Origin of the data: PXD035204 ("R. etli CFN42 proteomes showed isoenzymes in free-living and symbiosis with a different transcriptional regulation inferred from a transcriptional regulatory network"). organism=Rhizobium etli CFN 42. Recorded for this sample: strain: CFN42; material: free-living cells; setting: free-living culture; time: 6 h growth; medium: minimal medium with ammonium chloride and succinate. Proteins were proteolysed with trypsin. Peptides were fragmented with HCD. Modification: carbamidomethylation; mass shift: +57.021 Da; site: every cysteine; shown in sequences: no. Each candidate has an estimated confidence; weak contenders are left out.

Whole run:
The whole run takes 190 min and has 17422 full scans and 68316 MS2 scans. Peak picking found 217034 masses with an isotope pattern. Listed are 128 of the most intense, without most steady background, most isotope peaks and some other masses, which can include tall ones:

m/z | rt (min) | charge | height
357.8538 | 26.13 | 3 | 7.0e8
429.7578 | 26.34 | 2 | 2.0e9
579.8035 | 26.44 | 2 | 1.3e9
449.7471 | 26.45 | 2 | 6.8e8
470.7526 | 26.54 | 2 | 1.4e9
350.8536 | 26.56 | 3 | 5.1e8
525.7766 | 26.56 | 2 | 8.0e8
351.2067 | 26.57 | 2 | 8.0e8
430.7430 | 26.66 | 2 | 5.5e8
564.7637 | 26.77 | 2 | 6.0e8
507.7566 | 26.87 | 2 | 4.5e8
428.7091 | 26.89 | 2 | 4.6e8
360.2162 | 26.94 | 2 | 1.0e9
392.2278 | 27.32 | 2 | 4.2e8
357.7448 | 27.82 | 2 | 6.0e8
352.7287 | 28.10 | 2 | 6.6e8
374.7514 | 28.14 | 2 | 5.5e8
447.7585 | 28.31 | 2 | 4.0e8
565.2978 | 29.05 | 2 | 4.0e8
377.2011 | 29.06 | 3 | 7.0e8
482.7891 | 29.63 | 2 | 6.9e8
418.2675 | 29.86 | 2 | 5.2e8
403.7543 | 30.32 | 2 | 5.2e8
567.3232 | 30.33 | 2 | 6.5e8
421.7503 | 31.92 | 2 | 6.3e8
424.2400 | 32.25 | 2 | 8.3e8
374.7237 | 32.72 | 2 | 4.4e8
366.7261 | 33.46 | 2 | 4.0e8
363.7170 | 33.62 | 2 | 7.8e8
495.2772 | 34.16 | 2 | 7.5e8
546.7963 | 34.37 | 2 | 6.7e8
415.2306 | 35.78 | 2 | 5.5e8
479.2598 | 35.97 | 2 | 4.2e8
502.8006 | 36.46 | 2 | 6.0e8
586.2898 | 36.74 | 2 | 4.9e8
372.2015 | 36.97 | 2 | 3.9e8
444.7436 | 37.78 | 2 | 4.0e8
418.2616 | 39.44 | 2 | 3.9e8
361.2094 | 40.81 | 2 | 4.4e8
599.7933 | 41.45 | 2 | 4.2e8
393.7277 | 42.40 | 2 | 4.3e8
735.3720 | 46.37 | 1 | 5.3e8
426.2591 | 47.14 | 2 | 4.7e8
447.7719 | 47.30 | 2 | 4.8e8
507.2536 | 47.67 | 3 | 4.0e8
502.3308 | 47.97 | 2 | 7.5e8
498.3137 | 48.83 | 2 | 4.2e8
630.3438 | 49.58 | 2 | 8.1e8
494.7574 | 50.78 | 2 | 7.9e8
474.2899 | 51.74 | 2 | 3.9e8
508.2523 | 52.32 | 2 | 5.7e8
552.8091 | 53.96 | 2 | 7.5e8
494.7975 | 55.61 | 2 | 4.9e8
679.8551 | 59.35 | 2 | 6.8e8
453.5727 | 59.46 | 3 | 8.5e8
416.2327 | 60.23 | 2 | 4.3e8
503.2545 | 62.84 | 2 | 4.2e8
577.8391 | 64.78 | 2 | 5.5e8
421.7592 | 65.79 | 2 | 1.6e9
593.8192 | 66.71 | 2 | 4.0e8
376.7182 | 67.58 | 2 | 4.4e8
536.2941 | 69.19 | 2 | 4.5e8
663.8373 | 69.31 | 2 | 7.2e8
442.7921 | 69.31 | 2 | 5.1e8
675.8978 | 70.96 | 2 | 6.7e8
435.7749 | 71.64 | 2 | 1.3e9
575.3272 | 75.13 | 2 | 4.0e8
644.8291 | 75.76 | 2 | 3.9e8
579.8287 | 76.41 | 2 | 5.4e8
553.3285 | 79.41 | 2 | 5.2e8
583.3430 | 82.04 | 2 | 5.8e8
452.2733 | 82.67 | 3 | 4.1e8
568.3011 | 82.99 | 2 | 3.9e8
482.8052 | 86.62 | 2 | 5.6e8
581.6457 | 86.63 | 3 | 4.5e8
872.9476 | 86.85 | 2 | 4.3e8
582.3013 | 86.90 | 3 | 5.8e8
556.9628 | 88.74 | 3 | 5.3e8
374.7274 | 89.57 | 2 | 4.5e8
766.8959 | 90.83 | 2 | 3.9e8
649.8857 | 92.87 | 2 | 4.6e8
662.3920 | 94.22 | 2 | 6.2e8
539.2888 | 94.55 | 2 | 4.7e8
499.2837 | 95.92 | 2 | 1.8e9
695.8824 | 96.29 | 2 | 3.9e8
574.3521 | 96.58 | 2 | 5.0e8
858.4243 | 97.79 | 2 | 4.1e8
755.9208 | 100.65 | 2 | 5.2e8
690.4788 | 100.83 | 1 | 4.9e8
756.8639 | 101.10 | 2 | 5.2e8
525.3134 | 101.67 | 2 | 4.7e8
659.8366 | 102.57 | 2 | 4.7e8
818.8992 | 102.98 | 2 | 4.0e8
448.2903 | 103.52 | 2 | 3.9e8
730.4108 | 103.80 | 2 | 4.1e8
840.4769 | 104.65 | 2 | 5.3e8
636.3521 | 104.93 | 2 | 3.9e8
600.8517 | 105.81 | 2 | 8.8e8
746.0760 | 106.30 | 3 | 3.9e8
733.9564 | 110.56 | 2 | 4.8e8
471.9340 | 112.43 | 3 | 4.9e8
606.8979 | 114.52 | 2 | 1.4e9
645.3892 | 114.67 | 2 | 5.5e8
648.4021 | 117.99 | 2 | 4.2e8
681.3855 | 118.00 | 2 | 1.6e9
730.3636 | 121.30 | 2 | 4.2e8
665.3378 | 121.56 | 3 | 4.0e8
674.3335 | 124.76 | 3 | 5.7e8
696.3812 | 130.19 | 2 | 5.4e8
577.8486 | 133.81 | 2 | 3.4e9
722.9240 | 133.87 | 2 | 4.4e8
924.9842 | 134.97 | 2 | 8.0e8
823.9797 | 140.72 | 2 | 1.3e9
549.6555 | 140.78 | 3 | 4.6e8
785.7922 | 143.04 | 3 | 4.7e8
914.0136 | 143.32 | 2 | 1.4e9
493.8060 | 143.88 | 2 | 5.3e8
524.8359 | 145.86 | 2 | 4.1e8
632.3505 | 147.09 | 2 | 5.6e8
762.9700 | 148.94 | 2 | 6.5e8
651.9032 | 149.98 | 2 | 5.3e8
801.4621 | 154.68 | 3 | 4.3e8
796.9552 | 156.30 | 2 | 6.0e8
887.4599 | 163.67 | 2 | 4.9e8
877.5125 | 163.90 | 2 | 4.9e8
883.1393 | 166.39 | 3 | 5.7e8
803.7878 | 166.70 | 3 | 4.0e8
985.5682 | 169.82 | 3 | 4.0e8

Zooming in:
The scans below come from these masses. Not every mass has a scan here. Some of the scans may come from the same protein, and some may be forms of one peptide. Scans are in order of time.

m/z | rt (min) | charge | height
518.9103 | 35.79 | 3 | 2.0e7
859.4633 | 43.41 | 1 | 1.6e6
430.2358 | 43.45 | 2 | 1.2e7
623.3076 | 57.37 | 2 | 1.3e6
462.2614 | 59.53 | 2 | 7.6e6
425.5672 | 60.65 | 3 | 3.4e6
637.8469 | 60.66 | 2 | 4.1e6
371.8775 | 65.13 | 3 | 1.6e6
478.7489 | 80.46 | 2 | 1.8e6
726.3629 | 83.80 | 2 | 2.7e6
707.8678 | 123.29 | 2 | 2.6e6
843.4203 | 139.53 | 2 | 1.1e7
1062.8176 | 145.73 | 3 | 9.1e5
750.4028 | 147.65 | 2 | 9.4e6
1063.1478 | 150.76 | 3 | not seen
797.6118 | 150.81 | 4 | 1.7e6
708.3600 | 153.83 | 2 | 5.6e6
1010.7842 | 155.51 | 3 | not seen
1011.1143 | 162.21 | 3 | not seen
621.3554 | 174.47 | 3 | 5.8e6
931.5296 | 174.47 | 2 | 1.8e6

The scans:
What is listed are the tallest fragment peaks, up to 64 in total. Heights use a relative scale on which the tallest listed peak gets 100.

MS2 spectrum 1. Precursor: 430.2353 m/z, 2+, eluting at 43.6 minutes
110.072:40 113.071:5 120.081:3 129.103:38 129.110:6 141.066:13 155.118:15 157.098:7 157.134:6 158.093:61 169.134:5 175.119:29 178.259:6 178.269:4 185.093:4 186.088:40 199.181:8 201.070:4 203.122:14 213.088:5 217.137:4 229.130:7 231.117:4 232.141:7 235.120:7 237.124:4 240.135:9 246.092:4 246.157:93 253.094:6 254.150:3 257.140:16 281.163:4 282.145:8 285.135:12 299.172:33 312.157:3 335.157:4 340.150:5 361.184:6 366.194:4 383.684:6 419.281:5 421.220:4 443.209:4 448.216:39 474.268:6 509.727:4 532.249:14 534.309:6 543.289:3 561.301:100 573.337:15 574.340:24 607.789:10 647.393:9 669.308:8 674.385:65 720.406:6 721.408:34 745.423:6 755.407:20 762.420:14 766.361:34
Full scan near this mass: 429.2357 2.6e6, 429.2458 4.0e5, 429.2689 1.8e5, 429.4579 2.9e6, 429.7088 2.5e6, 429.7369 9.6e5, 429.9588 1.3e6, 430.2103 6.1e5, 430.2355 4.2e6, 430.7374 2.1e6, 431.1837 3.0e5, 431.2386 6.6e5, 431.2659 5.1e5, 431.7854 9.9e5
Interpretation: NAIISDAR 99%
From: Endolytic murein transglycosylase (mltG, Q2KA87)
Fragment ions:
110.072 40 ?
113.071 5 ?
120.081 3 ?
129.103 38 ?
129.110 6 ?
141.066 13 ?
155.118 15 ?
157.098 7 ?
157.134 6 ?
158.093 61 a2
169.134 5 ?
175.119 29 y1
178.259 6 ?
178.269 4 ?
185.093 4 ?
186.088 40 b2
199.181 8 ?
201.070 4 ?
203.122 14 ?
213.088 5 ?
217.137 4 ?
229.130 7 y2-NH3
231.117 4 ?
232.141 7 ?
235.120 7 ?
237.124 4 ?
240.135 9 ?
246.092 4 ?
246.157 93 y2
253.094 6 ?
254.150 3 ?
257.140 16 ?
281.163 4 b3-H2O
282.145 8 b3-NH3
285.135 12 ?
299.172 33 b3
312.157 3 ?
335.157 4 ?
340.150 5 ?
361.184 6 y3
366.194 4 ?
383.684 6 ?
419.281 5 ?
421.220 4 ?
443.209 4 ?
448.216 39 y4
474.268 6 ?
509.727 4 ?
532.249 14 ?
534.309 6 ?
543.289 3 y5-H2O
561.301 100 y5
573.337 15 ?
574.340 24 ?
607.789 10 ?
647.393 9 ?
669.308 8 ?
674.385 65 y6
720.406 6 ?
721.408 34 ?
745.423 6 y7
755.407 20 ?
762.420 14 ?
766.361 34 ?

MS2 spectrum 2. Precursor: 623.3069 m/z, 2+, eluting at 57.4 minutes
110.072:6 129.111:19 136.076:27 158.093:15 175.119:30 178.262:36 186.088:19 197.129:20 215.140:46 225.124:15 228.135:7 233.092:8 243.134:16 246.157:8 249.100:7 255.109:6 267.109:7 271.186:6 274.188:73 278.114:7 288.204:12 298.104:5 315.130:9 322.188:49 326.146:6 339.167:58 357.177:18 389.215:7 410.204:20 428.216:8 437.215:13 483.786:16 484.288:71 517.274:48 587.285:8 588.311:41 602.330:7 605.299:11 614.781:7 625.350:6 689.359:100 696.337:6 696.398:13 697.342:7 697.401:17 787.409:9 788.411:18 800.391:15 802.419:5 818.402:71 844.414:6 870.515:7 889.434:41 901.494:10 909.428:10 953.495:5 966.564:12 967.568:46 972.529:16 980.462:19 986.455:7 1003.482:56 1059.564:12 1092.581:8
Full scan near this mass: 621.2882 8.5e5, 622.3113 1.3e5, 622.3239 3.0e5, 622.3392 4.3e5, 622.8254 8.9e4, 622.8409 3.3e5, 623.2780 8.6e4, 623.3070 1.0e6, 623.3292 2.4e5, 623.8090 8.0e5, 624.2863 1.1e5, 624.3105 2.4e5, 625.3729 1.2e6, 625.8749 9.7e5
Interpretation: ELNAETAGADVR 99%
From: Copper export protein (RHE_PF00512, Q2JYD5)
Fragment ions:
110.072 6 ?
129.111 19 ?
136.076 27 ?
158.093 15 y1-NH3
175.119 30 y1
178.262 36 ?
186.088 19 internal NA
197.129 20 ?
215.140 46 a2
225.124 15 b2-H2O
228.135 7 internal LN
233.092 8 ?
243.134 16 b2
246.157 8 ?
249.100 7 ?
255.109 6 ?
267.109 7 ?
271.186 6 ?
274.188 73 y2
278.114 7 ?
288.204 12 ?
298.104 5 ?
315.130 9 internal NAE
322.188 49 ?
326.146 6 ?
339.167 58 b3-H2O
357.177 18 b3
389.215 7 y3
410.204 20 b4-H2O
428.216 8 b4
437.215 13 ?
483.786 16 ?
484.288 71 ?
517.274 48 y5
587.285 8 ?
588.311 41 y6
602.330 7 ?
605.299 11 ?
614.781 7 ?
625.350 6 ?
689.359 100 y7
696.337 6 ?
696.398 13 ?
697.342 7 ?
697.401 17 ?
787.409 9 ?
788.411 18 ?
800.391 15 y8-H2O
802.419 5 ?
818.402 71 y8
844.414 6 ?
870.515 7 ?
889.434 41 y9
901.494 10 ?
909.428 10 ?
953.495 5 ?
966.564 12 ?
967.568 46 ?
972.529 16 ?
980.462 19 ?
986.455 7 y10-NH3
1003.482 56 y10
1059.564 12 ?
1092.581 8 ?

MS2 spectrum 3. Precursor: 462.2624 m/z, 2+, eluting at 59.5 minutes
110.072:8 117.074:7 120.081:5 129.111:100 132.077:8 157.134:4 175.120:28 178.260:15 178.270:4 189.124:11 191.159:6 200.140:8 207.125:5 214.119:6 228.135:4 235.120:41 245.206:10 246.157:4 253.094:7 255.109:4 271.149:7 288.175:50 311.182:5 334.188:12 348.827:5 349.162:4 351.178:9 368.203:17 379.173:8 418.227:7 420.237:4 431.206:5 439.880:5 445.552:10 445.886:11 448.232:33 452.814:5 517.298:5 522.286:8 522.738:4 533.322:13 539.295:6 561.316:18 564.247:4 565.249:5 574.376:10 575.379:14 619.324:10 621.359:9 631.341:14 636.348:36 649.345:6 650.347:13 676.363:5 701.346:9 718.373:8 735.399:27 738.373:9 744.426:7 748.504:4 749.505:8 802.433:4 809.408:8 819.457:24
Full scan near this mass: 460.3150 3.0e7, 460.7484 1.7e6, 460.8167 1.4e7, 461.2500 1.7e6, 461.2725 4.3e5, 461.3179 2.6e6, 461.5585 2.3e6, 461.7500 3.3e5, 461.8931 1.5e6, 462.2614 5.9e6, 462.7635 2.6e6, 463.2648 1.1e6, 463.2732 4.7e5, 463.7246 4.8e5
Interpretation: no peptide assigned

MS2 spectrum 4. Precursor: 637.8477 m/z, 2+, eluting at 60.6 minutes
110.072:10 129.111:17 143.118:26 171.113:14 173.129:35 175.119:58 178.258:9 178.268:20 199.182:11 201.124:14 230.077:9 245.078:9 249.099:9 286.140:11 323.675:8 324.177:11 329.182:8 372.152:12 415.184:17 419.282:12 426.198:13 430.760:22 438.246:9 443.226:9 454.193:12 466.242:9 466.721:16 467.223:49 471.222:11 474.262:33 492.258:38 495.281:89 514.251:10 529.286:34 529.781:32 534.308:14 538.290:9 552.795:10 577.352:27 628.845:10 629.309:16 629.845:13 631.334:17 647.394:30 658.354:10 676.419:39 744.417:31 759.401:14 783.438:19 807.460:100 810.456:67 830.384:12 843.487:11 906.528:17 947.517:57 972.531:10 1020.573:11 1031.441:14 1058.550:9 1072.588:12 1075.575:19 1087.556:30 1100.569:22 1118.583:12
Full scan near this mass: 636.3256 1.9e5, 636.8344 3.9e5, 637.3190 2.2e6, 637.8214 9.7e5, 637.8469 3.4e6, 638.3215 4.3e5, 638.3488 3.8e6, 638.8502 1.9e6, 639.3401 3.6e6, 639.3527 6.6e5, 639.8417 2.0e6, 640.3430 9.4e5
Interpretation: AVDEVIRPGYR 99%
From: Hypothetical conserved protein (RHE_CH00302, Q2KDG2)
Fragment ions:
110.072 10 ?
129.111 17 ?
143.118 26 a2
171.113 14 b2
173.129 35 ?
175.119 58 y1
178.258 9 ?
178.268 20 ?
199.182 11 ?
201.124 14 ?
230.077 9 ?
245.078 9 ?
249.099 9 ?
286.140 11 b3
323.675 8 ?
324.177 11 ?
329.182 8 ?
372.152 12 ?
415.184 17 b4
419.282 12 ?
426.198 13 ?
430.760 22 y7 2+
438.246 9 ?
443.226 9 ?
454.193 12 ?
466.242 9 ?
466.721 16 ?
467.223 49 ?
471.222 11 ?
474.262 33 ?
492.258 38 y4
495.281 89 y8 2+
514.251 10 b5
529.286 34 ?
529.781 32 ?
534.308 14 ?
538.290 9 ?
552.795 10 y9 2+
577.352 27 ?
628.845 10 p-H2O 2+
629.309 16 ?
629.845 13 ?
631.334 17 y5-NH3
647.394 30 ?
658.354 10 ?
676.419 39 ?
744.417 31 y6-NH3
759.401 14 ?
783.438 19 b7
807.460 100 ?
810.456 67 ?
830.384 12 ?
843.487 11 y7-NH3
906.528 17 ?
947.517 57 ?
972.531 10 y8-NH3
1020.573 11 ?
1031.441 14 ?
1058.550 9 ?
1072.588 12 a10
1075.575 19 ?
1087.556 30 y9-NH3
1100.569 22 b10
1118.583 12 ?

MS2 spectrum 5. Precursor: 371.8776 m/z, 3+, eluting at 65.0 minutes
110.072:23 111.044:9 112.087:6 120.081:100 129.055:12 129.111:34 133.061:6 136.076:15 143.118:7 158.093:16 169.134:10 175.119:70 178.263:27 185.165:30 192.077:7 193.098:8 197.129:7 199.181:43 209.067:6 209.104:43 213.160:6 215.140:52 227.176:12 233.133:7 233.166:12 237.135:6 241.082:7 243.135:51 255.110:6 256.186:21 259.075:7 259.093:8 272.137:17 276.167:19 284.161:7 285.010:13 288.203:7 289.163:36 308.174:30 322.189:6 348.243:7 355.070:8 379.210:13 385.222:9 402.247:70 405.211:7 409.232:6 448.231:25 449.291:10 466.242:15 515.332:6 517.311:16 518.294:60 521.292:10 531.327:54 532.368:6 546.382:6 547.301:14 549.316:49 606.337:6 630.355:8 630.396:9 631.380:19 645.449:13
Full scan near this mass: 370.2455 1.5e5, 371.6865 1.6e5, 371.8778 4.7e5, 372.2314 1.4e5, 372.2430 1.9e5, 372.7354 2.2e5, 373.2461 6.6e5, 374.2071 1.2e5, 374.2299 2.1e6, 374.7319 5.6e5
Interpretation: AHVASVFLNR 99%
From: Endolytic murein transglycosylase (mltG, Q2KA87)
Fragment ions:
110.072 23 immonium H
111.044 9 ?
112.087 6 immonium R-NH3
120.081 100 immonium F
129.055 12 ?
129.111 34 ?
133.061 6 ?
136.076 15 ?
143.118 7 ?
158.093 16 y1-NH3
169.134 10 ?
175.119 70 y1
178.263 27 ?
185.165 30 ?
192.077 7 ?
193.098 8 ?
197.129 7 ?
199.181 43 ?
209.067 6 ?
209.104 43 b2
213.160 6 ?
215.140 52 ?
227.176 12 ?
233.133 7 ?
233.166 12 ?
237.135 6 internal HV
241.082 7 ?
243.135 51 ?
255.110 6 ?
256.186 21 ?
259.075 7 ?
259.093 8 ?
272.137 17 y2-NH3
276.167 19 ?
284.161 7 ?
285.010 13 ?
288.203 7 ?
289.163 36 y2
308.174 30 b3
322.189 6 ?
348.243 7 ?
355.070 8 ?
379.210 13 b4
385.222 9 y3-NH3
402.247 70 y3
405.211 7 ?
409.232 6 ?
448.231 25 b5-H2O
449.291 10 ?
466.242 15 b5
515.332 6 ?
517.311 16 ?
518.294 60 ?
521.292 10 ?
531.327 54 ?
532.368 6 ?
546.382 6 ?
547.301 14 b6-H2O
549.316 49 y4
606.337 6 ?
630.355 8 ?
630.396 9 ?
631.380 19 ?
645.449 13 ?

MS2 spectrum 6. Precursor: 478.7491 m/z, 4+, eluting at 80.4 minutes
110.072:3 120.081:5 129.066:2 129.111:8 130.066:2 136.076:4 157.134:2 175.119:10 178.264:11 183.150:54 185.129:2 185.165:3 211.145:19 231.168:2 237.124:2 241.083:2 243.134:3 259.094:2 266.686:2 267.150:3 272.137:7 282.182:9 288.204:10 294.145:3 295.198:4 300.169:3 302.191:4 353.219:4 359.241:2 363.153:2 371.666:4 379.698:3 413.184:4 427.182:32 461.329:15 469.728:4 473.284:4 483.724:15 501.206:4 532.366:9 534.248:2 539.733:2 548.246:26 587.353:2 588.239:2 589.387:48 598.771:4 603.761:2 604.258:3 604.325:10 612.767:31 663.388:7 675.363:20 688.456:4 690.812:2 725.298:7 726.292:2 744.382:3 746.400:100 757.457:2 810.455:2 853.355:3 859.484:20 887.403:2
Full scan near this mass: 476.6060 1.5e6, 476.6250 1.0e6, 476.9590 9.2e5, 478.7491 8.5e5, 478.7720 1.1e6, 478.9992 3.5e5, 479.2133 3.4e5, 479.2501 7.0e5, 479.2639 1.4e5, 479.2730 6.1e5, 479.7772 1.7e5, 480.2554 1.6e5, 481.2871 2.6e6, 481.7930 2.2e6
Interpretation: no confident match

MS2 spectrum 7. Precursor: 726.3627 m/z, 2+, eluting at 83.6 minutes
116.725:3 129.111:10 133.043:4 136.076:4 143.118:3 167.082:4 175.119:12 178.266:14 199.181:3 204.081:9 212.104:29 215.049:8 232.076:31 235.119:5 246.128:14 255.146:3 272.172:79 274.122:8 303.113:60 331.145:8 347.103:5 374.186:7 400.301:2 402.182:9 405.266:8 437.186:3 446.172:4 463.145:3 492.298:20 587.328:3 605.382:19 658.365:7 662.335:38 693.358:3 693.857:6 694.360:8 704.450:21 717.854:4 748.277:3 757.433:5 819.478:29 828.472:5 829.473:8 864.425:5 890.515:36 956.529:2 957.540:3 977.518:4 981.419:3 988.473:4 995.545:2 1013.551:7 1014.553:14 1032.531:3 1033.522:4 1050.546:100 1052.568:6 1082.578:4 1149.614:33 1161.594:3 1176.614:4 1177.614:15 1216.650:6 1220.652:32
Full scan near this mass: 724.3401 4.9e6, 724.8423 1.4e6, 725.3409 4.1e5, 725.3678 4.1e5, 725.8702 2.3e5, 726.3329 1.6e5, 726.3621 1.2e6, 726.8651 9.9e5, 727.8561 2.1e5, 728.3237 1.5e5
Interpretation: CLYGQAVAGNIQR with an M+2 precursor 85%
From: Hypothetical conserved protein (RHE_CH00302, Q2KDG2)
Fragment ions:
116.725 3 ?
129.111 10 ?
133.043 4 a1
136.076 4 immonium Y
143.118 3 ?
167.082 4 ?
175.119 12 y1
178.266 14 ?
199.181 3 ?
204.081 9 ?
212.104 29 ?
215.049 8 ?
232.076 31 ?
235.119 5 ?
246.128 14 a2
255.146 3 ?
272.172 79 ?
274.122 8 b2
303.113 60 ?
331.145 8 ?
347.103 5 ?
374.186 7 ?
400.301 2 ?
402.182 9 ?
405.266 8 ?
437.186 3 b3
446.172 4 ?
463.145 3 ?
492.298 20 ?
587.328 3 y5
605.382 19 ?
658.365 7 y6
662.335 38 ?
693.358 3 ?
693.857 6 ?
694.360 8 ?
704.450 21 ?
717.854 4 ?
748.277 3 ?
757.433 5 y7
819.478 29 ?
828.472 5 y8
829.473 8 y8 M+1
864.425 5 ?
890.515 36 ?
956.529 2 y9
957.540 3 y9 M+1
977.518 4 ?
981.419 3 ?
988.473 4 ?
995.545 2 ?
1013.551 7 y10
1014.553 14 y10 M+1
1032.531 3 ?
1033.522 4 ?
1050.546 100 ?
1052.568 6 ?
1082.578 4 ?
1149.614 33 ?
1161.594 3 ?
1176.614 4 y11
1177.614 15 y11 M+1
1216.650 6 ?
1220.652 32 ?

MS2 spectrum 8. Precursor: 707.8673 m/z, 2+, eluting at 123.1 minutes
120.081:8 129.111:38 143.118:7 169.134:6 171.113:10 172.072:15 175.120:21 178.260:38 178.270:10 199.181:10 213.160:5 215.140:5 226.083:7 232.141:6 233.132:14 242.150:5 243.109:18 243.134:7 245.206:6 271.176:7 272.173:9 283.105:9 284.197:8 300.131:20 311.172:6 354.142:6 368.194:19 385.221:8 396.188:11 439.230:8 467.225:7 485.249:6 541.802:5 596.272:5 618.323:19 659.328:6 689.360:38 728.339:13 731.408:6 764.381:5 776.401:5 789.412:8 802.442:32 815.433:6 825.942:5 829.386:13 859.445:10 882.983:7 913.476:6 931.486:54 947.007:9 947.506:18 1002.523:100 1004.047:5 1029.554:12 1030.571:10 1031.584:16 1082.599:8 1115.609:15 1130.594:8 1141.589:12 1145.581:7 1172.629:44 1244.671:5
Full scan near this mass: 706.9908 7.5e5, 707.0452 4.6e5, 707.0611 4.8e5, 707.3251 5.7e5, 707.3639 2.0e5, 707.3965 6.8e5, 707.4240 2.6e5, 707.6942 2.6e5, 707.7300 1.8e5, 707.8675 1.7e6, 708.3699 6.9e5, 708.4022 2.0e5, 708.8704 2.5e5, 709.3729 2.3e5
Interpretation: NGAGLAEIASNLER 99%
From: Endolytic murein transglycosylase (mltG, Q2KA87)
Fragment ions:
120.081 8 ?
129.111 38 ?
143.118 7 internal GL-CO
169.134 6 ?
171.113 10 internal GL
172.072 15 b2
175.120 21 y1
178.260 38 ?
178.270 10 ?
199.181 10 ?
213.160 5 ?
215.140 5 internal EI-CO
226.083 7 b3-NH3
232.141 6 ?
233.132 14 ?
242.150 5 internal AGL
243.109 18 b3
243.134 7 internal EI
245.206 6 ?
271.176 7 ?
272.173 9 ?
283.105 9 b4-NH3
284.197 8 ?
300.131 20 b4
311.172 6 ?
354.142 6 ?
368.194 19 ?
385.221 8 ?
396.188 11 b5-NH3
439.230 8 ?
467.225 7 b6-NH3
485.249 6 ?
541.802 5 ?
596.272 5 b7-NH3
618.323 19 y5
659.328 6 ?
689.360 38 y6
728.339 13 ?
731.408 6 ?
764.381 5 ?
776.401 5 ?
789.412 8 ?
802.442 32 y7
815.433 6 ?
825.942 5 ?
829.386 13 ?
859.445 10 ?
882.983 7 ?
913.476 6 y8-H2O
931.486 54 y8
947.007 9 ?
947.506 18 ?
1002.523 100 y9
1004.047 5 ?
1029.554 12 ?
1030.571 10 ?
1031.584 16 ?
1082.599 8 ?
1115.609 15 y10
1130.594 8 ?
1141.589 12 ?
1145.581 7 ?
1172.629 44 y11
1244.671 5 ?

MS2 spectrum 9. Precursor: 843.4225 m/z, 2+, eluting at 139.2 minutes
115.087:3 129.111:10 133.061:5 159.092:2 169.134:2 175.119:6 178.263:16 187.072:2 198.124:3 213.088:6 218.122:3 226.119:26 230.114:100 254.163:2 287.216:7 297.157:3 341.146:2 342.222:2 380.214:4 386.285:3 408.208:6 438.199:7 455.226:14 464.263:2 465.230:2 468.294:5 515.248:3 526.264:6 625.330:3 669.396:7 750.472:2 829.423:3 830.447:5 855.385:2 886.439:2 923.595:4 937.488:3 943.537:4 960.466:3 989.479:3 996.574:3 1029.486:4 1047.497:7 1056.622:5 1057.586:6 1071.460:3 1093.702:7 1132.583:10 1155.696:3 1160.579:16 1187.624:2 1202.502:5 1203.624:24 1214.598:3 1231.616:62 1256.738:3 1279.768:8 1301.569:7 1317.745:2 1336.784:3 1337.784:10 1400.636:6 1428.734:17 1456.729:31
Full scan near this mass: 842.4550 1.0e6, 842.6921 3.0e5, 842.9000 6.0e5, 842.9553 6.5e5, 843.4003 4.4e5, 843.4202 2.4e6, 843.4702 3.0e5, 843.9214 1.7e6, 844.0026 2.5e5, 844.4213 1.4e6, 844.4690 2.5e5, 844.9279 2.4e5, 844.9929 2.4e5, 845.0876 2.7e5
Interpretation: RPEIEGFMSIAPQPN 99%
From: Alpha/beta hydrolase protein (RHE_CH02255, Q2K801)
Fragment ions:
115.087 3 ?
129.111 10 ?
133.061 5 y1
159.092 2 ?
169.134 2 ?
175.119 6 ?
178.263 16 ?
187.072 2 internal EG
198.124 3 internal PQ-CO
213.088 6 y2-NH3
218.122 3 ?
226.119 26 internal PQ
230.114 100 y2
254.163 2 b2
287.216 7 ?
297.157 3 internal APQ
341.146 2 y3-NH3
342.222 2 ?
380.214 4 ?
386.285 3 ?
408.208 6 ?
438.199 7 y4-NH3
455.226 14 y4
464.263 2 ?
465.230 2 ?
468.294 5 ?
515.248 3 b9-H2O 2+
526.264 6 y5
625.330 3 b5
669.396 7 ?
750.472 2 ?
829.423 3 b7
830.447 5 ?
855.385 2 ?
886.439 2 ?
923.595 4 ?
937.488 3 ?
943.537 4 ?
960.466 3 b8
989.479 3 ?
996.574 3 ?
1029.486 4 b9-H2O
1047.497 7 b9
1056.622 5 ?
1057.586 6 ?
1071.460 3 ?
1093.702 7 ?
1132.583 10 a10
1155.696 3 ?
1160.579 16 b10
1187.624 2 ?
1202.502 5 ?
1203.624 24 a11
1214.598 3 b11-NH3
1231.616 62 b11
1256.738 3 ?
1279.768 8 ?
1301.569 7 ?
1317.745 2 ?
1336.784 3 ?
1337.784 10 ?
1400.636 6 ?
1428.734 17 a13
1456.729 31 b13

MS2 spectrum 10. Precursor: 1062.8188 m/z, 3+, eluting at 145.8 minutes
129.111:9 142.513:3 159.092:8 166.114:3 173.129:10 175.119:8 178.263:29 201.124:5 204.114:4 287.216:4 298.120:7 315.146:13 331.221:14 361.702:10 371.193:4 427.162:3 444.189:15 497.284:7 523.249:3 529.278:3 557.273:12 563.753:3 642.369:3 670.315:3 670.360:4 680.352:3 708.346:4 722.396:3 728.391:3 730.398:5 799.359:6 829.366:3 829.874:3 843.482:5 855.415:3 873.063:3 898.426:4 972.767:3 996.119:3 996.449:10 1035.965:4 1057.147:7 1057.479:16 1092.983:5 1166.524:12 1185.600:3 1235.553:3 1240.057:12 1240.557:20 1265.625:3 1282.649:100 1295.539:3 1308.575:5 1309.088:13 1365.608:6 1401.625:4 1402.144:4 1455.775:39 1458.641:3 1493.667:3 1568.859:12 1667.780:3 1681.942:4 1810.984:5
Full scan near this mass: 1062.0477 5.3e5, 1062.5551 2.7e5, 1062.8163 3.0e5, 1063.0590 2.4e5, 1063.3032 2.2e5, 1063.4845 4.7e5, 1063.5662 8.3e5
Interpretation: TVANANHFFNGQVETLMGECEDYLDRR 90%
From: Alpha/beta hydrolase protein (RHE_CH02255, Q2K801)
Fragment ions:
129.111 9 ?
142.513 3 ?
159.092 8 ?
166.114 3 y2 2+
173.129 10 a2
175.119 8 y1
178.263 29 ?
201.124 5 b2
204.114 4 ?
287.216 4 ?
298.120 7 ?
315.146 13 ?
331.221 14 y2
361.702 10 y5 2+
371.193 4 ?
427.162 3 ?
444.189 15 ?
497.284 7 ?
523.249 3 ?
529.278 3 ?
557.273 12 ?
563.753 3 y8 2+
642.369 3 ?
670.315 3 ?
670.360 4 ?
680.352 3 a7
708.346 4 b7
722.396 3 y5
728.391 3 ?
730.398 5 ?
799.359 6 ?
829.366 3 y13 2+
829.874 3 y13 2+ M+1
843.482 5 ?
855.415 3 b8
873.063 3 ?
898.426 4 ?
972.767 3 ?
996.119 3 y25 3+
996.449 10 y25 3+ M+1
1035.965 4 y17 2+
1057.147 7 p-NH3 3+
1057.479 16 p-NH3 3+ M+1
1092.983 5 y18 2+
1166.524 12 y19 2+
1185.600 3 ?
1235.553 3 ?
1240.057 12 y20 2+
1240.557 20 y20 2+ M+1
1265.625 3 ?
1282.649 100 ?
1295.539 3 y10-NH3
1308.575 5 ?
1309.088 13 ?
1365.608 6 y22 2+
1401.625 4 ?
1402.144 4 ?
1455.775 39 ?
1458.641 3 ?
1493.667 3 y25 2+
1568.859 12 ?
1667.780 3 ?
1681.942 4 ?
1810.984 5 ?

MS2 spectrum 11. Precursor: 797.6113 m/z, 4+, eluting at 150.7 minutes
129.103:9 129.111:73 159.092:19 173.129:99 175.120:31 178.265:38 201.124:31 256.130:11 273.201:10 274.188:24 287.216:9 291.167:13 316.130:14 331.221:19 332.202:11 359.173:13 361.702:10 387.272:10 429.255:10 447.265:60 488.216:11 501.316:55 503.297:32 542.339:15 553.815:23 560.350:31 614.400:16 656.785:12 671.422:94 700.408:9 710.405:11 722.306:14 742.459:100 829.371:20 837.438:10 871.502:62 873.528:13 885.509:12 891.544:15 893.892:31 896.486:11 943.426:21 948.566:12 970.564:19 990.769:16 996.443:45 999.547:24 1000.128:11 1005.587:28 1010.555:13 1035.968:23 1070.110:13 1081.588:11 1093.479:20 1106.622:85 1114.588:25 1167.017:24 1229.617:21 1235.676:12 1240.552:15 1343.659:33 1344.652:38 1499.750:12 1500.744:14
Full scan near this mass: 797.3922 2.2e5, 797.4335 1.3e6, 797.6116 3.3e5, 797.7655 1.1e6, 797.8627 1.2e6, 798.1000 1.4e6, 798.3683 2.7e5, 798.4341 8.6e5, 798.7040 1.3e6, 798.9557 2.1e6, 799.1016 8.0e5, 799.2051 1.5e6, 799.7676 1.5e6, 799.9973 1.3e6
Compared with scan 10, this peptide measures about 0.98 Da heavier. Recurring here: scan 10's b2, y1, y2, y5 2+, y13 2+ and y17 2+. Shifted by that mass, divided by the ion's charge: that scan's y18 2+ to 1093.479, y19 2+ to 1167.017, y20 2+ to 1240.552, y25 3+ to 996.443.
Interpretation: TVANANHFFN[Deamidated]GQVETLMGECEDYLDRR 98%
From: Alpha/beta hydrolase protein (RHE_CH02255, Q2K801)
Fragment ions:
129.103 9 ?
129.111 73 ?
159.092 19 ?
173.129 99 a2
175.120 31 y1
178.265 38 ?
201.124 31 b2
256.130 11 ?
273.201 10 ?
274.188 24 ?
287.216 9 ?
291.167 13 ?
316.130 14 ?
331.221 19 y2
332.202 11 ?
359.173 13 ?
361.702 10 y5 2+
387.272 10 ?
429.255 10 ?
447.265 60 ?
488.216 11 ?
501.316 55 ?
503.297 32 ?
542.339 15 ?
553.815 23 ?
560.350 31 ?
614.400 16 ?
656.785 12 y10 2+
671.422 94 ?
700.408 9 ?
710.405 11 ?
722.306 14 y11 2+
742.459 100 ?
829.371 20 y13 2+
837.438 10 ?
871.502 62 ?
873.528 13 ?
885.509 12 ?
891.544 15 ?
893.892 31 y14 2+
896.486 11 ?
943.426 21 y15 2+
948.566 12 ?
970.564 19 ?
990.769 16 ?
996.443 45 y25 3+
999.547 24 ?
1000.128 11 ?
1005.587 28 ?
1010.555 13 ?
1035.968 23 y17 2+
1070.110 13 ?
1081.588 11 ?
1093.479 20 y18 2+
1106.622 85 ?
1114.588 25 ?
1167.017 24 y19 2+
1229.617 21 ?
1235.676 12 ?
1240.552 15 y20 2+
1343.659 33 ?
1344.652 38 ?
1499.750 12 ?
1500.744 14 ?

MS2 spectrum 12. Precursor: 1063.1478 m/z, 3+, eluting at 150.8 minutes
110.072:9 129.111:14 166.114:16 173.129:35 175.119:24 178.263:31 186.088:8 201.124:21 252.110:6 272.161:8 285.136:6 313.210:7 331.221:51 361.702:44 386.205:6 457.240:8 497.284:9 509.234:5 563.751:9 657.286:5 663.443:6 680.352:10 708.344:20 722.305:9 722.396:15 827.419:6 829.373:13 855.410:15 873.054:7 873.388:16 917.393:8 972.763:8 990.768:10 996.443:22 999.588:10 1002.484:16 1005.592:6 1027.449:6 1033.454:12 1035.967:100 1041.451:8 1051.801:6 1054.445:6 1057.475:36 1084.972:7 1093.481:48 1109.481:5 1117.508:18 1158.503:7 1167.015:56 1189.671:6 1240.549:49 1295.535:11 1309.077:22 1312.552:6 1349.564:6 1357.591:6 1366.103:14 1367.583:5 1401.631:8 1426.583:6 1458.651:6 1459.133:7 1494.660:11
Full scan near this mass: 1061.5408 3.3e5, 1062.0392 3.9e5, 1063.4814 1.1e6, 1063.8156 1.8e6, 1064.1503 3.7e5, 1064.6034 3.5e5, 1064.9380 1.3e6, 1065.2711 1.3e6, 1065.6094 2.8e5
Same neutral mass as scan 11, at another charge and at about the same time. The peaks in common include that scan's y5 2+, y11 2+, y13 2+, y17 2+, y18 2+, y19 2+, y20 2+ and y25 3+.
Interpretation: TVANANHFFN[Deamidated]GQVETLMGECEDYLDRR 99%
From: Alpha/beta hydrolase protein (RHE_CH02255, Q2K801)
Fragment ions:
110.072 9 immonium H
129.111 14 ?
166.114 16 y2 2+
173.129 35 a2
175.119 24 y1
178.263 31 ?
186.088 8 internal AN
201.124 21 b2
252.110 6 internal NH
272.161 8 b3
285.136 6 internal HF
313.210 7 y2-H2O
331.221 51 y2
361.702 44 y5 2+
386.205 6 b4
457.240 8 b5
497.284 9 ?
509.234 5 ?
563.751 9 y8 2+
657.286 5 ?
663.443 6 ?
680.352 10 a7
708.344 20 b7
722.305 9 y11 2+
722.396 15 y5
827.419 6 a8
829.373 13 y13 2+
855.410 15 b8
873.054 7 ?
873.388 16 ?
917.393 8 ?
972.763 8 y24 3+
990.768 10 ?
996.443 22 y25 3+
999.588 10 ?
1002.484 16 b9
1005.592 6 ?
1027.449 6 y17-NH3 2+
1033.454 12 ?
1035.967 100 y17 2+
1041.451 8 ?
1051.801 6 ?
1054.445 6 ?
1057.475 36 p-NH3 3+
1084.972 7 y18-NH3 2+
1093.481 48 y18 2+
1109.481 5 y8-NH3
1117.508 18 b10
1158.503 7 y19-NH3 2+
1167.015 56 y19 2+
1189.671 6 ?
1240.549 49 y20 2+
1295.535 11 y10-NH3
1309.077 22 y21 2+
1312.552 6 y10
1349.564 6 ?
1357.591 6 y22-NH3 2+
1366.103 14 y22 2+
1367.583 5 ?
1401.631 8 ?
1426.583 6 y11-NH3
1458.651 6 y24 2+
1459.133 7 ?
1494.660 11 ?

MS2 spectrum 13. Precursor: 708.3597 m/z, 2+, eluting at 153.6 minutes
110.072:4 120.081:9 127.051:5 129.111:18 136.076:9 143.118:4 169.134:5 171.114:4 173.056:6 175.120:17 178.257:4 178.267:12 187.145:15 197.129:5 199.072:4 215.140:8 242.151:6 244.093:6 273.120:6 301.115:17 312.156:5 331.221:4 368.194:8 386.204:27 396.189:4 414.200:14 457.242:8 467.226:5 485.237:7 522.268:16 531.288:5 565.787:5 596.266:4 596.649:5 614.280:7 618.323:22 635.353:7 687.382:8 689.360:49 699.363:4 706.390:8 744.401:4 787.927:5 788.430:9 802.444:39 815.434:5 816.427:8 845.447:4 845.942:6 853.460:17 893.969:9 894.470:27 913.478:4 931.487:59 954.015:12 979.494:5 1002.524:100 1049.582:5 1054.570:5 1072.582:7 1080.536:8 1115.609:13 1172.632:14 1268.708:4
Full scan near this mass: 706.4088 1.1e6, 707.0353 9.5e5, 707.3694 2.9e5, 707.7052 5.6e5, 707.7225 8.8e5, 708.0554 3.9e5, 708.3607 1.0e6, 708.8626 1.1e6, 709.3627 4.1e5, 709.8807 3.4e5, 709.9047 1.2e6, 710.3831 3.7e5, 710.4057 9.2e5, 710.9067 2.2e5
Compared with scan 8, the neutral mass is about 0.98 Da heavier. The peaks in common include that scan's y1, y5, y6, y7, y8, y9, y10 and y11. Shifted by that mass: scan 8's b2 to 173.056, b3 to 244.093, b4 to 301.115.
Interpretation: N[Deamidated]GAGLAEIASNLER 99%
From: Endolytic murein transglycosylase (mltG, Q2KA87)
Fragment ions:
110.072 4 ?
120.081 9 ?
127.051 5 ?
129.111 18 ?
136.076 9 ?
143.118 4 internal GL-CO
169.134 5 ?
171.114 4 internal GL
173.056 6 b2
175.120 17 y1
178.257 4 ?
178.267 12 ?
187.145 15 ?
197.129 5 ?
199.072 4 ?
215.140 8 ?
242.151 6 internal AGL
244.093 6 b3
273.120 6 a4
301.115 17 b4
312.156 5 ?
331.221 4 ?
368.194 8 ?
386.204 27 a5
396.189 4 b5-H2O
414.200 14 b5
457.242 8 y8-H2O 2+
467.226 5 b6-H2O
485.237 7 b6
522.268 16 ?
531.288 5 y4
565.787 5 ?
596.266 4 b7-H2O
596.649 5 ?
614.280 7 b7
618.323 22 y5
635.353 7 ?
687.382 8 ?
689.360 49 y6
699.363 4 p-H2O 2+
706.390 8 ?
744.401 4 ?
787.927 5 ?
788.430 9 ?
802.444 39 y7
815.434 5 ?
816.427 8 ?
845.447 4 ?
845.942 6 ?
853.460 17 ?
893.969 9 ?
894.470 27 ?
913.478 4 y8-H2O
931.487 59 y8
954.015 12 ?
979.494 5 ?
1002.524 100 y9
1049.582 5 ?
1054.570 5 ?
1072.582 7 ?
1080.536 8 ?
1115.609 13 y10
1172.632 14 y11
1268.708 4 ?

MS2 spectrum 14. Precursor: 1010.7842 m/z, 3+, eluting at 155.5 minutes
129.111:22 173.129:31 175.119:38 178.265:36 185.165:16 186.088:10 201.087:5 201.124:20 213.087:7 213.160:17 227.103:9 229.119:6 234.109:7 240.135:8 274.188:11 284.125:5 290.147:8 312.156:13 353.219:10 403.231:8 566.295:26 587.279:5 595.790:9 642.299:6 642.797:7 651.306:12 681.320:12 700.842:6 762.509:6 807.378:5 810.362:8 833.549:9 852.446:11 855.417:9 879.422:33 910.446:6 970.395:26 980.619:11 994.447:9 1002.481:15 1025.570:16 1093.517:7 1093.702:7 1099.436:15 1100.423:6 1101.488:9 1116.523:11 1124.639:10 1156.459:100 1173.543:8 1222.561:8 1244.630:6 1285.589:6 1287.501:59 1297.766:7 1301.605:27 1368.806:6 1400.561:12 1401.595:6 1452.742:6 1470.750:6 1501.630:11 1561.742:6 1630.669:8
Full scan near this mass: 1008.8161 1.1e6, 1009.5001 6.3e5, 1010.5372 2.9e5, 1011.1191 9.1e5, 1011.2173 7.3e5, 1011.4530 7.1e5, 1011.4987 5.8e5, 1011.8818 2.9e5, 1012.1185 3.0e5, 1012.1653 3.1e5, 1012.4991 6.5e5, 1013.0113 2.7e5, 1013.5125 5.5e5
Relative to scan 10, the neutral mass is about 156.10 Da lighter. The peaks in common include that scan's b2, b8 and y1. Moved by the same mass: that scan's y5 to 566.295 (y4 here).
Interpretation: TVANANHFFNGQVETLMGECEDYLDR 99%
From: Alpha/beta hydrolase protein (RHE_CH02255, Q2K801)
Fragment ions:
129.111 22 ?
173.129 31 a2
175.119 38 y1
178.265 36 ?
185.165 16 ?
186.088 10 internal AN
201.087 5 ?
201.124 20 b2
213.087 7 ?
213.160 17 ?
227.103 9 ?
229.119 6 internal VE
234.109 7 ?
240.135 8 ?
274.188 11 ?
284.125 5 ?
290.147 8 y2
312.156 13 ?
353.219 10 ?
403.231 8 y3
566.295 26 y4
587.279 5 b11 2+
595.790 9 ?
642.299 6 b12-H2O 2+
642.797 7 b12-NH3 2+
651.306 12 b12 2+
681.320 12 y5
700.842 6 b13 2+
762.509 6 ?
807.378 5 b15-NH3 2+
810.362 8 y6
833.549 9 ?
852.446 11 ?
855.417 9 b8
879.422 33 ?
910.446 6 ?
970.395 26 y7
980.619 11 ?
994.447 9 ?
1002.481 15 b9
1025.570 16 ?
1093.517 7 ?
1093.702 7 ?
1099.436 15 y8
1100.423 6 ?
1101.488 9 ?
1116.523 11 b10
1124.639 10 ?
1156.459 100 y9
1173.543 8 b11
1222.561 8 ?
1244.630 6 ?
1285.589 6 ?
1287.501 59 y10
1297.766 7 ?
1301.605 27 b12
1368.806 6 ?
1400.561 12 ?
1401.595 6 ?
1452.742 6 ?
1470.750 6 ?
1501.630 11 y12
1561.742 6 ?
1630.669 8 y13

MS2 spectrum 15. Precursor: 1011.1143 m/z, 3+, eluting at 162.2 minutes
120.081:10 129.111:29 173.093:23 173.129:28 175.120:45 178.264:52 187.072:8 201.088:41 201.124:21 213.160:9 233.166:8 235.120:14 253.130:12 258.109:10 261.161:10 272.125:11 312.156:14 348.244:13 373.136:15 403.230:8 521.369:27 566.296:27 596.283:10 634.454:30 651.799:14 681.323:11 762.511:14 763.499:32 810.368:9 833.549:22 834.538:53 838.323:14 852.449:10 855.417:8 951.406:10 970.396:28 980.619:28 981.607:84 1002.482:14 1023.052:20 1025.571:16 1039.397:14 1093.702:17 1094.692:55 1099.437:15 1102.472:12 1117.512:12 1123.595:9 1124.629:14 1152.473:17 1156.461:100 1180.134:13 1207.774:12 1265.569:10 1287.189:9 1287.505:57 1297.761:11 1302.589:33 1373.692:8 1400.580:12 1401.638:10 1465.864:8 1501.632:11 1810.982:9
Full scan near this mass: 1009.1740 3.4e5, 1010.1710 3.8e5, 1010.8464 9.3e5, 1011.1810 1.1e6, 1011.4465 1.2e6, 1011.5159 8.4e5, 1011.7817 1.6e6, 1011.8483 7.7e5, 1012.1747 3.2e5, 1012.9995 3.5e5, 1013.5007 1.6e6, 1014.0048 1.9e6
Against scan 14, this peptide measures about 0.99 Da heavier. The peaks in common include that scan's y4, y5, y6, y7, y8, y9, y10 and y12. Moved by the same mass, divided by the ion's charge: scan 14's b10 to 1117.512, b12 to 1302.589, b12 2+ to 651.799.
Interpretation: TVANANHFFN[Deamidated]GQVETLMGECEDYLDR 98%
From: Alpha/beta hydrolase protein (RHE_CH02255, Q2K801)
Fragment ions:
120.081 10 immonium F
129.111 29 ?
173.093 23 ?
173.129 28 a2
175.120 45 y1
178.264 52 ?
187.072 8 ?
201.088 41 ?
201.124 21 b2
213.160 9 ?
233.166 8 ?
235.120 14 ?
253.130 12 ?
258.109 10 ?
261.161 10 ?
272.125 11 ?
312.156 14 ?
348.244 13 ?
373.136 15 ?
403.230 8 y3
521.369 27 ?
566.296 27 y4
596.283 10 ?
634.454 30 ?
651.799 14 b12 2+
681.323 11 y5
762.511 14 ?
763.499 32 ?
810.368 9 y6
833.549 22 ?
834.538 53 ?
838.323 14 ?
852.449 10 ?
855.417 8 b8
951.406 10 ?
970.396 28 y7
980.619 28 ?
981.607 84 ?
1002.482 14 b9
1023.052 20 ?
1025.571 16 ?
1039.397 14 ?
1093.702 17 ?
1094.692 55 ?
1099.437 15 y8
1102.472 12 ?
1117.512 12 b10
1123.595 9 ?
1124.629 14 ?
1152.473 17 ?
1156.461 100 y9
1180.134 13 ?
1207.774 12 ?
1265.569 10 ?
1287.189 9 ?
1287.505 57 y10
1297.761 11 ?
1302.589 33 b12
1373.692 8 ?
1400.580 12 y11
1401.638 10 ?
1465.864 8 ?
1501.632 11 y12
1810.982 9 ?

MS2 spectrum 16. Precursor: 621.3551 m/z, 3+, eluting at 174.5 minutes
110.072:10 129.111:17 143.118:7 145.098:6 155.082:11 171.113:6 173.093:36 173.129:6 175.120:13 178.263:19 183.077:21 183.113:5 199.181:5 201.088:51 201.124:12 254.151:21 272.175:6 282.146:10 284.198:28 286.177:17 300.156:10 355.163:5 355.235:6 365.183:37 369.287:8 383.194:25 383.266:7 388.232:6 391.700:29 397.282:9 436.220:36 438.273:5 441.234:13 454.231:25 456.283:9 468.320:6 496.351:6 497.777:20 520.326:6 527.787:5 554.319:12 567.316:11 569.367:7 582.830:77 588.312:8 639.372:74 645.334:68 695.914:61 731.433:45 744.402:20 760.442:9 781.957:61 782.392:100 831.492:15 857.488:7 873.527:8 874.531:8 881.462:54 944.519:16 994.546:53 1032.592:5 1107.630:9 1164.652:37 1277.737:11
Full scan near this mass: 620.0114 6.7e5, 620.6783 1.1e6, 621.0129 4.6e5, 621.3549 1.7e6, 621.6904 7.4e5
Interpretation: EAVTALLGILVHGAENVR 99%
From: Hypothetical conserved protein (RHE_CH00302, Q2KDG2)
Fragment ions:
110.072 10 immonium H
129.111 17 ?
143.118 7 internal AV-CO
145.098 6 ?
155.082 11 ?
171.113 6 internal AV
173.093 36 a2
173.129 6 internal VT-CO
175.120 13 y1
178.263 19 ?
183.077 21 b2-H2O
183.113 5 internal VT-H2O
199.181 5 ?
201.088 51 b2
201.124 12 internal VT
254.151 21 ?
272.175 6 ?
282.146 10 b3-H2O
284.198 28 internal LLG
286.177 17 internal TAL
300.156 10 b3
355.163 5 ?
355.235 6 internal ALLG
365.183 37 ?
369.287 8 ?
383.194 25 b4-H2O
383.266 7 internal GILV
388.232 6 y3
391.700 29 y7 2+
397.282 9 internal LLGI
436.220 36 ?
438.273 5 ?
441.234 13 y8 2+
454.231 25 b5-H2O
456.283 9 ?
468.320 6 ?
496.351 6 ?
497.777 20 y9 2+
520.326 6 ?
527.787 5 ?
554.319 12 y10 2+
567.316 11 b6-H2O
569.367 7 ?
582.830 77 y11 2+
588.312 8 y5
639.372 74 y12 2+
645.334 68 y6
695.914 61 y13 2+
731.433 45 y14 2+
744.402 20 ?
760.442 9 ?
781.957 61 y15 2+
782.392 100 y7
831.492 15 y16 2+
857.488 7 ?
873.527 8 ?
874.531 8 ?
881.462 54 y8
944.519 16 ?
994.546 53 y9
1032.592 5 ?
1107.630 9 y10
1164.652 37 y11
1277.737 11 y12

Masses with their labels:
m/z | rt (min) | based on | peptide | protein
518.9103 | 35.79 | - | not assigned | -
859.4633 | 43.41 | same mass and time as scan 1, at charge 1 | NAIISDAR | mltG
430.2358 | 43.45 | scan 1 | NAIISDAR | mltG
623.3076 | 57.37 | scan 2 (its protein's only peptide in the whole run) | ELNAETAGADVR | Copper export protein (Q2JYD5) (rests on one peptide)
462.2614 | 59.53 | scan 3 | not assigned | -
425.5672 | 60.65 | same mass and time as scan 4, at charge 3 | AVDEVIRPGYR | Hypothetical conserved protein (Q2KDG2)
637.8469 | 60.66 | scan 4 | AVDEVIRPGYR | Hypothetical conserved protein (Q2KDG2)
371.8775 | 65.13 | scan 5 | AHVASVFLNR | mltG
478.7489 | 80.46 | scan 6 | not assigned | -
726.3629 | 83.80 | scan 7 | CLYGQAVAGNIQR with an M+2 precursor | Hypothetical conserved protein (Q2KDG2)
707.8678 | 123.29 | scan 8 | NGAGLAEIASNLER | mltG
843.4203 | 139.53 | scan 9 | RPEIEGFMSIAPQPN | Alpha/beta hydrolase protein (Q2K801)
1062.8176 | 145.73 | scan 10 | TVANANHFFNGQVETLMGECEDYLDRR | Alpha/beta hydrolase protein (Q2K801)
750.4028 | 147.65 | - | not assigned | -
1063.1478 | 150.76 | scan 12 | TVANANHFFN[Deamidated]GQVETLMGECEDYLDRR | Alpha/beta hydrolase protein (Q2K801)
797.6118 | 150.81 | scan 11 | TVANANHFFN[Deamidated]GQVETLMGECEDYLDRR | Alpha/beta hydrolase protein (Q2K801)
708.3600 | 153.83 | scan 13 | N[Deamidated]GAGLAEIASNLER | mltG
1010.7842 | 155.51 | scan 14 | TVANANHFFNGQVETLMGECEDYLDR | Alpha/beta hydrolase protein (Q2K801)
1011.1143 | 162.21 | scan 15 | TVANANHFFN[Deamidated]GQVETLMGECEDYLDR | Alpha/beta hydrolase protein (Q2K801)
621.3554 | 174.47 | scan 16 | EAVTALLGILVHGAENVR | Hypothetical conserved protein (Q2KDG2)
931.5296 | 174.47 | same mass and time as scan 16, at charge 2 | EAVTALLGILVHGAENVR | Hypothetical conserved protein (Q2KDG2)

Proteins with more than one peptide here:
- Scans 1, 5, 8 and 13: 3 peptides of Endolytic murein transglycosylase (mltG, Q2KA87). These scans cover residues 36-57 and 203-212 of its 350 residues.
- Scans 4, 7 and 16: 3 peptides of Hypothetical conserved protein (RHE_CH00302, Q2KDG2). These scans cover residues 42-52, 176-188 and 222-239 of its 366 residues.
- Scans 9, 10, 11, 12, 14 and 15: 3 peptides of Alpha/beta hydrolase protein (RHE_CH02255, Q2K801). These scans cover residues 121-135 and 184-210 of its 225 residues.